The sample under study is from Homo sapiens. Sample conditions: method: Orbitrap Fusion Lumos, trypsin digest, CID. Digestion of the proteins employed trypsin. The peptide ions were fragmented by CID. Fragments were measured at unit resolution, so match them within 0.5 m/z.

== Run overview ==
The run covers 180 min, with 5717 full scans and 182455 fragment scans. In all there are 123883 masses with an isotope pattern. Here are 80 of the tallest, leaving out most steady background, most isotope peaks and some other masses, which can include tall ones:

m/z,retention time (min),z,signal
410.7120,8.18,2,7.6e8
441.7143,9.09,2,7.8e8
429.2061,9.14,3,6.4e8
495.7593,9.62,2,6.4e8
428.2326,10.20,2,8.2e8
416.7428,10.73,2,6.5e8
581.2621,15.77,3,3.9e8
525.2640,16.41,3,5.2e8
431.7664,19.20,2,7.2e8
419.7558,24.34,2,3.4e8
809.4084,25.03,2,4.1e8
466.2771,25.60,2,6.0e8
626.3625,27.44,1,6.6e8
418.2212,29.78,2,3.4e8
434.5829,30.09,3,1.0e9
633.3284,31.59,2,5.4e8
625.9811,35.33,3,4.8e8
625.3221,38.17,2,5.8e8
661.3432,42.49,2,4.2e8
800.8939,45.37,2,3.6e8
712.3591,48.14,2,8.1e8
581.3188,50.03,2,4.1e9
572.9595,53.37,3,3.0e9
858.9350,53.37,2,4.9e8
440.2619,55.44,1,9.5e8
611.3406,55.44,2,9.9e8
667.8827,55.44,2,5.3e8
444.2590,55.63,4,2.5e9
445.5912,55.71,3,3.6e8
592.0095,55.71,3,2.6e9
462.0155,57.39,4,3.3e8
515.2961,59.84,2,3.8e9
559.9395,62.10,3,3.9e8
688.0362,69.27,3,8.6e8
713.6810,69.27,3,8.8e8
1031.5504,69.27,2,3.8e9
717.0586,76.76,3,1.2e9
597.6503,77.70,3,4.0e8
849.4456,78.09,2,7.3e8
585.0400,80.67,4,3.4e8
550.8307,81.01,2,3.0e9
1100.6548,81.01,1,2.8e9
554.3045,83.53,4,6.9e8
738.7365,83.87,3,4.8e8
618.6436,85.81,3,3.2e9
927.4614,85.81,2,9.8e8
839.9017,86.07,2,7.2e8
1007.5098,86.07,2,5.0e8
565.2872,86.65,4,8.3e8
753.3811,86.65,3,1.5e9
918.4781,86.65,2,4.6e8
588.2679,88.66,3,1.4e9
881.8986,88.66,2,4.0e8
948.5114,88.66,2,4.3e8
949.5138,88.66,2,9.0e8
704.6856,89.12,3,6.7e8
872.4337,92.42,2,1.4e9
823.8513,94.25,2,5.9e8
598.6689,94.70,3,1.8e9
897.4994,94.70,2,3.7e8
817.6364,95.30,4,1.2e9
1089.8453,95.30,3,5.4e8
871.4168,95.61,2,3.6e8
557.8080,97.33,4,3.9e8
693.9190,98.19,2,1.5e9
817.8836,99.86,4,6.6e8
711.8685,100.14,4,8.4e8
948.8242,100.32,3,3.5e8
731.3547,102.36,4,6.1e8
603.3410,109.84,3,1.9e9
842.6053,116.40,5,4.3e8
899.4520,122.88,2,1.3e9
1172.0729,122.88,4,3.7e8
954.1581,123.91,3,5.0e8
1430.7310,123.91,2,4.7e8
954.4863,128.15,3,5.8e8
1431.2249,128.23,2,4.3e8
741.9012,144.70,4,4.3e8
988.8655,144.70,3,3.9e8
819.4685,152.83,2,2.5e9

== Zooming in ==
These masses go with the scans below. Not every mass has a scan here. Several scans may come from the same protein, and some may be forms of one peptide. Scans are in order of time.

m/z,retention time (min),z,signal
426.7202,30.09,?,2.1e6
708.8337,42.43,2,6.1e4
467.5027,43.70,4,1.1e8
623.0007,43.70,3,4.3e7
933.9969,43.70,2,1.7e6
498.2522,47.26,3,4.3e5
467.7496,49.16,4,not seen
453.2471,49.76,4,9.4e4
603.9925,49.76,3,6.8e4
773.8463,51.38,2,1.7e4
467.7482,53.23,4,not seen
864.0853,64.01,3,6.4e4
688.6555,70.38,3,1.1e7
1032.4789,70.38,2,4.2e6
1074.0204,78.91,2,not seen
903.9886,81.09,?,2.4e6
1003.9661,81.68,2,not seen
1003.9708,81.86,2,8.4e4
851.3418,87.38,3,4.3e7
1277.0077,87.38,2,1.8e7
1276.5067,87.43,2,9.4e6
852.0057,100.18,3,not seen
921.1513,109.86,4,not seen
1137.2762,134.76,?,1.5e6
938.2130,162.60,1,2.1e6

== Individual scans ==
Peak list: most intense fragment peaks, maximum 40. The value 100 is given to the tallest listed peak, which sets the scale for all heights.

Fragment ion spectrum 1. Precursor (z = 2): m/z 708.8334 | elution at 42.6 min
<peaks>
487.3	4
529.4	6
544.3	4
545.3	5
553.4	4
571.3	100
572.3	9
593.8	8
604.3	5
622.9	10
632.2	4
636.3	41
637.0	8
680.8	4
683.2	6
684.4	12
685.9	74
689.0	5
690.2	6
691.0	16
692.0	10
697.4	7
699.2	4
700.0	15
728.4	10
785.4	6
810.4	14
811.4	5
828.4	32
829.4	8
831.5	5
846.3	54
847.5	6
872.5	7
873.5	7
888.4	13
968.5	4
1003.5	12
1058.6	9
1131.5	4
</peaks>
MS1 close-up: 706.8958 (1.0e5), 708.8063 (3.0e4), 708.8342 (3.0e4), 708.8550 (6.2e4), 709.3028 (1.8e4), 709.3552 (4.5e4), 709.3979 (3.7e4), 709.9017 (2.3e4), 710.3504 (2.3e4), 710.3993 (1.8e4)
Proposed sequence: ATLQDC(cam)PSGPWGK
Reliability: 90%
From: CD5 antigen-like (CD5L, O43866)
Peak annotations: {"487.3": "y4", "529.4": "b5", "544.3": "y5", "622.9": "y11^2+", "700.0": "precursor-H2O^2+", "728.4": "y7", "888.4": "y8", "1003.5": "y9", "1131.5": "y10"}

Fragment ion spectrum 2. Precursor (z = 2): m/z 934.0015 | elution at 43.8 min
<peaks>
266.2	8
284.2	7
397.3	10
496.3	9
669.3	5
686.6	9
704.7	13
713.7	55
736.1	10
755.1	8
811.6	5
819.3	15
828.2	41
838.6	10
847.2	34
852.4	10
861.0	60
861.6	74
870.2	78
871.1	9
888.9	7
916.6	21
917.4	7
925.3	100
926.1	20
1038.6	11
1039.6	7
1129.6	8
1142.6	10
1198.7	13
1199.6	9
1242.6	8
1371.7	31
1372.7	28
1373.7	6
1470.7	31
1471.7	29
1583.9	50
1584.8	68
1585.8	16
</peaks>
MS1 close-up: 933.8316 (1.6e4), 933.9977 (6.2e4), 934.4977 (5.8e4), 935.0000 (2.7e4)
Proposed sequence: LVGGDNLC(cam)SGRLEVLHK
Reliability: 99%
From: CD5 antigen-like (CD5L, O43866)
Peak annotations: {"266.2": "y2-H2O", "284.2": "y2", "397.3": "y3", "496.3": "y4", "669.3": "b7", "686.6": "b13^2+", "704.7": "y12-H2O^2+", "713.7": "y12^2+", "736.1": "b14^2+", "828.2": "y15^2+", "861.0": "b16^2+", "916.6": "b9", "917.4": "b9 13C", "925.3": "precursor-H2O^2+", "1038.6": "y9", "1039.6": "y9 13C", "1129.6": "b11", "1198.7": "y10", "1199.6": "y10 13C", "1242.6": "b12", "1371.7": "b13", "1372.7": "b13 13C", "1470.7": "b14", "1471.7": "b14 13C", "1583.9": "b15"}

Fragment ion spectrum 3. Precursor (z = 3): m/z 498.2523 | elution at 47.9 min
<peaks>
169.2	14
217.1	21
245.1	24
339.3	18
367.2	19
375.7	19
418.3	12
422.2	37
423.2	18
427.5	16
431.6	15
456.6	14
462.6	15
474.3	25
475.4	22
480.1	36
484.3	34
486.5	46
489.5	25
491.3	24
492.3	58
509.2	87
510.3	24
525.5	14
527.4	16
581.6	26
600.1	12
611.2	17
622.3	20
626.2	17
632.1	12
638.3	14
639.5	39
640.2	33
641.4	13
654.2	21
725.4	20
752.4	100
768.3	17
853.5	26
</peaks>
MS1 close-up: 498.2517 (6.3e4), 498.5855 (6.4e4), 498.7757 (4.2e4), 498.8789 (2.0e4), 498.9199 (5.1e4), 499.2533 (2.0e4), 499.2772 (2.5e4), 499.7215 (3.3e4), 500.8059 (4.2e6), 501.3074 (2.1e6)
Proposed sequence: KPIWLSQMSCSGR
Reliability: 99%
From: CD5 antigen-like (CD5L, O43866)
Peak annotations: {"339.3": "b3", "375.7": "y7-H2O^2+", "418.3": "b7-H2O^2+", "422.2": "y4", "427.5": "b7^2+", "492.3": "precursor-H2O^3+", "509.2": "y5", "510.3": "y5 13C", "525.5": "b4", "527.4": "b9-H2O^2+", "622.3": "b11-H2O^2+ or y6-H2O", "638.3": "b5", "725.4": "b6", "768.3": "y7", "853.5": "b7"}

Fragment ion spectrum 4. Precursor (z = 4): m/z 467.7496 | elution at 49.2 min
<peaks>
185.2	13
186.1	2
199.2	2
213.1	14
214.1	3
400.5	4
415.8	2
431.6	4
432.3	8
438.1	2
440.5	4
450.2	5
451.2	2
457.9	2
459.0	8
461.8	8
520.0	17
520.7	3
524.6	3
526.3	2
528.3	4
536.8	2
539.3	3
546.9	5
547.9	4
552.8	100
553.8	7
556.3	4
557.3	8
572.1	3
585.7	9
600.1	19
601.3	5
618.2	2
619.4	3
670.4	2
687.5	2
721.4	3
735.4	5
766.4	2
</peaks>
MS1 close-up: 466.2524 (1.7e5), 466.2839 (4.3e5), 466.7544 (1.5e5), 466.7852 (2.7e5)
Proposed sequence: LVGGDN(deam)LC(cam)SGRLEVLHK
Reliability: 80%
From: CD5 antigen-like (CD5L, O43866), if the peptide is right
Peak annotations: {"185.2": "a2", "213.1": "b2", "415.8": "b8^2+", "432.3": "y11-H2O^3+ or y11-NH3^3+", "520.0": "y9^2+", "539.3": "b6-H2O", "552.8": "y15^3+", "557.3": "b6", "585.7": "y16^3+", "600.1": "y10^2+", "670.4": "b7", "721.4": "y6-NH3"}

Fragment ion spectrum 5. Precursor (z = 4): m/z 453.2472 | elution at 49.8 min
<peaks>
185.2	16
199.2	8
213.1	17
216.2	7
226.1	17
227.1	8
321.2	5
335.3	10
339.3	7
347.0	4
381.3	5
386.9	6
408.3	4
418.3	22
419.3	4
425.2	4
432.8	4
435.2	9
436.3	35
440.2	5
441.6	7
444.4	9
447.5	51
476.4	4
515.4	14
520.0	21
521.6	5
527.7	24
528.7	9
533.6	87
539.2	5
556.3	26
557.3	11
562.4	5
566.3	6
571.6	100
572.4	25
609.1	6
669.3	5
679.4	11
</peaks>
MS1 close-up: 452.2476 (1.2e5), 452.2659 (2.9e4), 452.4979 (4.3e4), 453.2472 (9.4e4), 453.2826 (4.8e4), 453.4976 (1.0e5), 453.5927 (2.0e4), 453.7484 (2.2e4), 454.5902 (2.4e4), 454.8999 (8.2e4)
Proposed sequence: LVGGDNLCSGRLEVLHK
Reliability: 99%
From: CD5 antigen-like (CD5L, O43866)
Peak annotations: {"185.2": "a2", "199.2": "y3^2+", "213.1": "b2", "335.3": "b7^2+", "386.9": "b8^2+", "476.4": "y8^2+", "520.0": "y9^2+", "533.6": "y15^3+", "539.2": "b6-NH3", "556.3": "b6", "557.3": "b6 13C", "571.6": "y10^2+", "669.3": "b7"}

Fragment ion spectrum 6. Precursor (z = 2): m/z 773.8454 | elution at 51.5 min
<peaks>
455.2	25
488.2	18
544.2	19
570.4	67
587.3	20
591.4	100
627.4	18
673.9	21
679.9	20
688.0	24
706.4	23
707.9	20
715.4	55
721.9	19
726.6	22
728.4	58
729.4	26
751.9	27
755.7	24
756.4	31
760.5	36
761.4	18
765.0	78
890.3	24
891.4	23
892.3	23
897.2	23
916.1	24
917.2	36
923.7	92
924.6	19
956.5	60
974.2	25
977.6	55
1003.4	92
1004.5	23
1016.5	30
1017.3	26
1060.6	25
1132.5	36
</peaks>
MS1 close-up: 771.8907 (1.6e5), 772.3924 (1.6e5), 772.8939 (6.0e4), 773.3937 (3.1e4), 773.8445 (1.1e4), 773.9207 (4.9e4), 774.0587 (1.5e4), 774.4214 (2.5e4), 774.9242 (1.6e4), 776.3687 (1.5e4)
Proposed sequence: EATLQ(deam)DC(cam)PSGPWGK
Reliability: 98%
From: CD5 antigen-like (CD5L, O43866)
Peak annotations: {"544.2": "b5 or y5", "673.9": "y12^2+", "728.4": "y7", "729.4": "y7 13C", "765.0": "precursor-H2O^2+", "1003.4": "y9", "1004.5": "y9 13C", "1060.6": "b10", "1132.5": "y10"}

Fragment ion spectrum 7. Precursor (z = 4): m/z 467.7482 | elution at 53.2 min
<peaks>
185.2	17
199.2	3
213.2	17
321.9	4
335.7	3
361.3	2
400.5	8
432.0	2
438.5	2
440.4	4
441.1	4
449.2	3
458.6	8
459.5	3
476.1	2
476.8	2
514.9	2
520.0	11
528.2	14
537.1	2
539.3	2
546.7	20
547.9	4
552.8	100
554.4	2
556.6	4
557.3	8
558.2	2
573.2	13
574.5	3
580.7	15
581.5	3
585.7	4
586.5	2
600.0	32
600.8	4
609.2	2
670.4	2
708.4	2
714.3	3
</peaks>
Against scan 5, the neutral mass is about 58.00 Da heavier. Recurring here: that scan's b2, y3^2+ and y9^2+. Shifted by that mass, divided by the ion's charge: that scan's y15^3+ to 552.8.
Proposed sequence: LVGGDN(deam)LC(cam)SGRLEVLHK
Reliability: 95%
From: CD5 antigen-like (CD5L, O43866)
Peak annotations: {"185.2": "a2", "199.2": "y3^2+", "213.2": "b2", "520.0": "y9^2+", "539.3": "b6-H2O", "546.7": "y15-H2O^3+", "552.8": "y15^3+", "557.3": "b6", "558.2": "b6 13C", "600.0": "y10^2+", "670.4": "b7"}

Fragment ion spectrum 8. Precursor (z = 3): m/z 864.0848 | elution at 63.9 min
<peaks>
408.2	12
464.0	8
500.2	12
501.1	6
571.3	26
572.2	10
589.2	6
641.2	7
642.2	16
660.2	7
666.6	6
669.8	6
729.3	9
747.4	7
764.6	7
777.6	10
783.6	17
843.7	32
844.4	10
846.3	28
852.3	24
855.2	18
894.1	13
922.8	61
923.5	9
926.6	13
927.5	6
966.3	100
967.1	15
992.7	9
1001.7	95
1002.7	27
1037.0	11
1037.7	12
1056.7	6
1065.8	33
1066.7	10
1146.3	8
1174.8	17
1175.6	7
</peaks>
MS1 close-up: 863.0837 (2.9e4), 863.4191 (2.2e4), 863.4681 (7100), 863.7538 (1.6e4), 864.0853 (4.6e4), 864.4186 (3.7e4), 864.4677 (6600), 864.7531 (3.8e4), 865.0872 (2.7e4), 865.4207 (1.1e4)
Proposed sequence: none found

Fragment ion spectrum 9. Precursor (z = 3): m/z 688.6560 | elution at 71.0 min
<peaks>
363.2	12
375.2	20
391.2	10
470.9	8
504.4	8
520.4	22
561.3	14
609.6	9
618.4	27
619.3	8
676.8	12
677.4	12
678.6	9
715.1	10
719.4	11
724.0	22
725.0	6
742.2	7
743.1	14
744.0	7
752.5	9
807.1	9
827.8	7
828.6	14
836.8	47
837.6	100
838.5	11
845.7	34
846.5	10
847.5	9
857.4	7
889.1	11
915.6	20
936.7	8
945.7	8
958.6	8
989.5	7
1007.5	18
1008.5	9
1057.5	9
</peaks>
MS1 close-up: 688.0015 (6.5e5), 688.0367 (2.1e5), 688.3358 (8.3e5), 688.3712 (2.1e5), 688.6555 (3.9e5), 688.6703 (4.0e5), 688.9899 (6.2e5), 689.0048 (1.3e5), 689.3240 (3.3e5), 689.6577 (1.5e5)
Proposed sequence: HQNQWYTVC(cam)QTGWSLR
Reliability: 99%
From: CD5 antigen-like (CD5L, O43866)
Peak annotations: {"363.2": "b3-NH3", "375.2": "y3", "504.4": "y8^2+", "520.4": "b8-H2O^2+", "561.3": "y4", "609.6": "b9^2+", "618.4": "y5", "619.3": "y5 13C", "719.4": "y6", "724.0": "b11^2+", "752.5": "b12^2+", "836.8": "b13-H2O^2+ or b13-NH3^2+", "845.7": "b13^2+", "847.5": "y7", "857.4": "b6", "889.1": "b14^2+", "945.7": "b15^2+", "989.5": "y8-H2O", "1007.5": "y8", "1008.5": "y8 13C", "1057.5": "b8"}

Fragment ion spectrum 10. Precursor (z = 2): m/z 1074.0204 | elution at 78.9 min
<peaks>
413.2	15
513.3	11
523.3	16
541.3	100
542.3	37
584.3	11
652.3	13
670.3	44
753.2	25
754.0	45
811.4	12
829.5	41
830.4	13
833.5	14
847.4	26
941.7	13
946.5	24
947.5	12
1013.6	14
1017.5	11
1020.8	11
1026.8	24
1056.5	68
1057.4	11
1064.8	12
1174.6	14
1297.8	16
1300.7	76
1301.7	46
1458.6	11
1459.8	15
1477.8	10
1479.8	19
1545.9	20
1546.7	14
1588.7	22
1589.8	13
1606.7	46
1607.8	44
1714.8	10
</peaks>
Proposed sequence: ELGCGAASGTPSGILYEPPAEK
Reliability: 90%
From: CD5 antigen-like (CD5L, O43866)
Peak annotations: {"513.3": "b6-H2O", "523.3": "y5-H2O", "541.3": "y5", "542.3": "y5 13C", "584.3": "b7-H2O", "652.3": "y6-H2O", "670.3": "y6", "829.5": "b10-H2O", "830.4": "b10-H2O 13C", "833.5": "y7", "847.4": "b10", "946.5": "y8", "947.5": "y8 13C", "1013.6": "b12-H2O", "1300.7": "y12", "1301.7": "y12 13C", "1458.6": "y14", "1459.8": "b16-H2O", "1477.8": "b16", "1545.9": "y15", "1588.7": "b17-H2O", "1589.8": "b17-H2O 13C", "1606.7": "b17", "1607.8": "b17 13C"}

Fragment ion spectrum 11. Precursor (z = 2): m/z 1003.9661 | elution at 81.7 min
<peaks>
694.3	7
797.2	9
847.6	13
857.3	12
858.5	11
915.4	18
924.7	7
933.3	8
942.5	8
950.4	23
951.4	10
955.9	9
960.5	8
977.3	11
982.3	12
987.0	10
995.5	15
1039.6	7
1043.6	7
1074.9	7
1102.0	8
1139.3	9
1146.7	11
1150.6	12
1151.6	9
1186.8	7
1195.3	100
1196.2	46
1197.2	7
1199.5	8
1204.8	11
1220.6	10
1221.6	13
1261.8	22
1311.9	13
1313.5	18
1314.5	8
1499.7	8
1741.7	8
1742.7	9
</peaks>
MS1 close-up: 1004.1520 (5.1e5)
Against scan 9, this peptide measures about 57.03 Da lighter. Shared peaks include scan 9's b6 and y7. Moved by the same mass: that scan's y8 to 950.4.
Proposed sequence: HQNQWYTVCQTGWSLR
Reliability: 90%
From: CD5 antigen-like (CD5L, O43866)
Peak annotations: {"694.3": "b5", "847.6": "y7", "857.3": "b6", "933.3": "y8-NH3", "950.4": "y8", "951.4": "y8 13C", "1039.6": "b8-H2O", "1150.6": "y10", "1151.6": "y10 13C", "1313.5": "y11", "1314.5": "y11 13C", "1499.7": "y12", "1741.7": "y14", "1742.7": "y14 13C"}

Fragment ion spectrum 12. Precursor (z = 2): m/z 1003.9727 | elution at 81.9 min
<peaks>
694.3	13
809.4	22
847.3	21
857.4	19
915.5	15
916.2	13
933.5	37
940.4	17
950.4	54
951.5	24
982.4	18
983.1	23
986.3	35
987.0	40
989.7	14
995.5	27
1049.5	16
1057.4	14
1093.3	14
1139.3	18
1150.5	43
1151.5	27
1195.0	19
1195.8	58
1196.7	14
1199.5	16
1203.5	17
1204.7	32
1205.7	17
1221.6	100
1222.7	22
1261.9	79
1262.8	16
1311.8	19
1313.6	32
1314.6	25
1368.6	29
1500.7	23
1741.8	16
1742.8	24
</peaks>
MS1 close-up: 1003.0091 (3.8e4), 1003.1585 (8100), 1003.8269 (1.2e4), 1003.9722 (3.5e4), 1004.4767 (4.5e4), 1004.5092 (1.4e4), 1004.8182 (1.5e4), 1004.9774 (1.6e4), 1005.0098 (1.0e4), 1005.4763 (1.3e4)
Same precursor as scan 11 and at about the same time. The peaks in common include scan 11's b5, b6, y7, y8, y10, y11 and y14.
Proposed sequence: HQNQWYTVCQTGWSLR
Reliability: 90%
From: CD5 antigen-like (CD5L, O43866)
Peak annotations: {"694.3": "b5", "847.3": "y7", "857.4": "b6", "940.4": "b7-H2O", "950.4": "y8", "951.5": "y8 13C", "1049.5": "y9", "1057.4": "b8", "1150.5": "y10", "1151.5": "y10 13C", "1313.6": "y11", "1314.6": "y11 13C", "1741.8": "y14"}

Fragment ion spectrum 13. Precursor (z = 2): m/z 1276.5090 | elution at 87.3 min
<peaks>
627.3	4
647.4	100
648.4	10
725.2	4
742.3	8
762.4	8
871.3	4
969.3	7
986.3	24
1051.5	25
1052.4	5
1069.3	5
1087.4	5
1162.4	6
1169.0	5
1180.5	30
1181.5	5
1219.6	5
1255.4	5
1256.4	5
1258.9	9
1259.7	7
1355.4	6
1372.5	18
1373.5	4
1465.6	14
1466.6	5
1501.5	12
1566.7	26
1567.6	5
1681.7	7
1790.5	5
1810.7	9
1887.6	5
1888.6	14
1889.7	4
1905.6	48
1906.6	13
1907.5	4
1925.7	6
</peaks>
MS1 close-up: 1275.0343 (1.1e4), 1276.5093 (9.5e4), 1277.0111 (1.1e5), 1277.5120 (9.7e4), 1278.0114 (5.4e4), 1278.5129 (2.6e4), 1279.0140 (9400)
Proposed sequence: NTC(cam)NHDEDTWVEC(cam)EDPFDLR
Reliability: 99%
From: CD5 antigen-like (CD5L, O43866)
Peak annotations: {"627.3": "b5", "647.4": "y5", "648.4": "y5 13C", "725.2": "b6-NH3", "742.3": "b6", "762.4": "y6", "871.3": "b7", "969.3": "b8-NH3", "986.3": "b8", "1051.5": "y8", "1052.4": "y8 13C", "1069.3": "b9-H2O", "1087.4": "b9", "1162.4": "y9-H2O", "1169.0": "y18^2+", "1180.5": "y9", "1181.5": "y9 13C", "1219.6": "y19^2+", "1255.4": "b10-H2O", "1256.4": "b10-NH3", "1355.4": "b11-NH3", "1372.5": "b11", "1373.5": "b11 13C", "1465.6": "y11", "1466.6": "y11 13C", "1501.5": "b12", "1566.7": "y12", "1567.6": "y12 13C", "1681.7": "y13", "1790.5": "b14", "1810.7": "y14", "1887.6": "b15-H2O", "1888.6": "b15-NH3", "1889.7": "b15-NH3 13C", "1905.6": "b15", "1906.6": "b15 13C", "1925.7": "y15"}

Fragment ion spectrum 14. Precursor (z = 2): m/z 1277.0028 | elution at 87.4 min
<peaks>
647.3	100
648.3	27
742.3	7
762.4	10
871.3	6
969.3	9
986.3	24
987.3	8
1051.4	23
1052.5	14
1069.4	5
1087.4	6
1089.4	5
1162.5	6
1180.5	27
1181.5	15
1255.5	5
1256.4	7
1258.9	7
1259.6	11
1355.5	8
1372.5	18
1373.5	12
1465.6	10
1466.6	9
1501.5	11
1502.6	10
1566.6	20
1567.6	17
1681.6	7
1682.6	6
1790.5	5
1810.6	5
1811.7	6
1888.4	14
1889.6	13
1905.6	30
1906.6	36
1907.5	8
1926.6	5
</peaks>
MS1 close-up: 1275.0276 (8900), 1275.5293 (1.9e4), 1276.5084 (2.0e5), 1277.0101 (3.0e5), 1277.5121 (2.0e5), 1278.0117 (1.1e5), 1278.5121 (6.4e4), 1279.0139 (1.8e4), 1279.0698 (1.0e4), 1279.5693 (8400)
Proposed sequence: none found

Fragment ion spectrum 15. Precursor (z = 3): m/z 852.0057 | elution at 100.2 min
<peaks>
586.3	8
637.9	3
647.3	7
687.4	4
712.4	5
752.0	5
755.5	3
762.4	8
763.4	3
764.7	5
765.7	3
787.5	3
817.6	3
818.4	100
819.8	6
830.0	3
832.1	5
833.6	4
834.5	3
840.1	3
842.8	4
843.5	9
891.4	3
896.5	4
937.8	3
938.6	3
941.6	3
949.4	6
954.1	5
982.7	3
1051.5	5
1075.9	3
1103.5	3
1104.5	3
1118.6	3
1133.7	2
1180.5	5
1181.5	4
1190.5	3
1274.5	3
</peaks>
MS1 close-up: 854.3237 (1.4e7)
Proposed sequence: NTC(cam)N(deam)HDEDTWVEC(cam)EDPFDLR with an M+1 precursor
Reliability: 45%
Other possibilities: N(deam)TC(cam)NHDEDTWVEC(cam)EDPFDLR with an M+1 precursor 40%
From: CD5 antigen-like (CD5L, O43866)
Peak annotations (first sequence): {"637.9": "b10^2+", "647.3": "y5", "687.4": "b11^2+", "752.0": "b12^2+", "762.4": "y6", "763.4": "y6 13C", "891.4": "y7", "896.5": "b14^2+", "1051.5": "y8", "1075.9": "b17^2+", "1180.5": "y9", "1181.5": "y9 13C", "1274.5": "b10"}

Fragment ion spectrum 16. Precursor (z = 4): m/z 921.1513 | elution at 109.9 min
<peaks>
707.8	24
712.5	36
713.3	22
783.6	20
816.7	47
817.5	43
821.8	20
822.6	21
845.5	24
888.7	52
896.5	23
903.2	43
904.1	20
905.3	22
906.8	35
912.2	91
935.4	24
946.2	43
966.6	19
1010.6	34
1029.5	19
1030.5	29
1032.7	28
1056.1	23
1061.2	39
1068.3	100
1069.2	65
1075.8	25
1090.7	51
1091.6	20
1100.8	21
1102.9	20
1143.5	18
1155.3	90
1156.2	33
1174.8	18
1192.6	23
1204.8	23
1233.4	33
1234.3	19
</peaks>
Proposed sequence: NTC(cam)NHDEDTWVEC(cam)EDPFDLRLVGGDNLC(cam)SGR with an M+1 precursor
Reliability: 75%
Other possibilities: NTC(cam)N(deam)HDEDTWVEC(cam)EDPFDLRLVGGDNLC(cam)SGR 10%; N(deam)TC(cam)NHDEDTWVEC(cam)EDPFDLRLVGGDNLC(cam)SGR 5%
From: CD5 antigen-like (CD5L, O43866)
Peak annotations (first sequence): {"845.5": "b20^3+", "888.7": "y16^2+", "935.4": "y9", "946.2": "y17^2+", "1010.6": "y18^2+", "1068.3": "b27^3+", "1075.8": "b17^2+", "1090.7": "y19^2+", "1155.3": "y20^2+", "1204.8": "y21^2+"}

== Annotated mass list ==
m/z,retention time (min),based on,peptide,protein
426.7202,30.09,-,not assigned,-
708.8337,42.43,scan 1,ATLQDC(cam)PSGPWGK,CD5L
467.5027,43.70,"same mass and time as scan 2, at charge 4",LVGGDNLC(cam)SGRLEVLHK,CD5L
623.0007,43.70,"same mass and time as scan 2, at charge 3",LVGGDNLC(cam)SGRLEVLHK,CD5L
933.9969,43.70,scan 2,LVGGDNLC(cam)SGRLEVLHK,CD5L
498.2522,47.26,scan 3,KPIWLSQMSCSGR,CD5L
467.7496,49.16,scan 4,LVGGDN(deam)LC(cam)SGRLEVLHK (uncertain),"CD5L, if the peptide is right"
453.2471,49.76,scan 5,LVGGDNLCSGRLEVLHK,CD5L
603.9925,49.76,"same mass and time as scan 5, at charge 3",LVGGDNLCSGRLEVLHK,CD5L
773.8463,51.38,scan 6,EATLQ(deam)DC(cam)PSGPWGK,CD5L
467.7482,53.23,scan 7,LVGGDN(deam)LC(cam)SGRLEVLHK,CD5L
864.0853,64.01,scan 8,not assigned,-
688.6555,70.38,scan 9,HQNQWYTVC(cam)QTGWSLR,CD5L
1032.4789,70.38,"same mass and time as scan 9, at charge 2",HQNQWYTVC(cam)QTGWSLR,CD5L
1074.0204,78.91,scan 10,ELGCGAASGTPSGILYEPPAEK,CD5L
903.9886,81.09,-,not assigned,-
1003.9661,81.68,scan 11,HQNQWYTVCQTGWSLR,CD5L
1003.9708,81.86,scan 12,HQNQWYTVCQTGWSLR,CD5L
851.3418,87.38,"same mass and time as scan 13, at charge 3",NTC(cam)NHDEDTWVEC(cam)EDPFDLR,CD5L
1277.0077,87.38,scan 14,not assigned,-
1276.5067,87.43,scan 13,NTC(cam)NHDEDTWVEC(cam)EDPFDLR,CD5L
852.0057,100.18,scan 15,NTC(cam)N(deam)HDEDTWVEC(cam)EDPFDLR with an M+1 precursor (uncertain),CD5L
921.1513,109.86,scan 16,NTC(cam)NHDEDTWVEC(cam)EDPFDLRLVGGDNLC(cam)SGR with an M+1 precursor (uncertain),CD5L
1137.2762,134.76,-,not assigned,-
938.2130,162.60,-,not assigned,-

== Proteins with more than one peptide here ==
- Scans 1, 2, 3, 5, 6, 7, 9, 10, 11, 12, 13, 15 and 16: 8 peptides of CD5 antigen-like (CD5L, O43866). These scans cover residues 64-85, 155-170 and 199-262 of its 347 residues. Scan 4 may belong here too.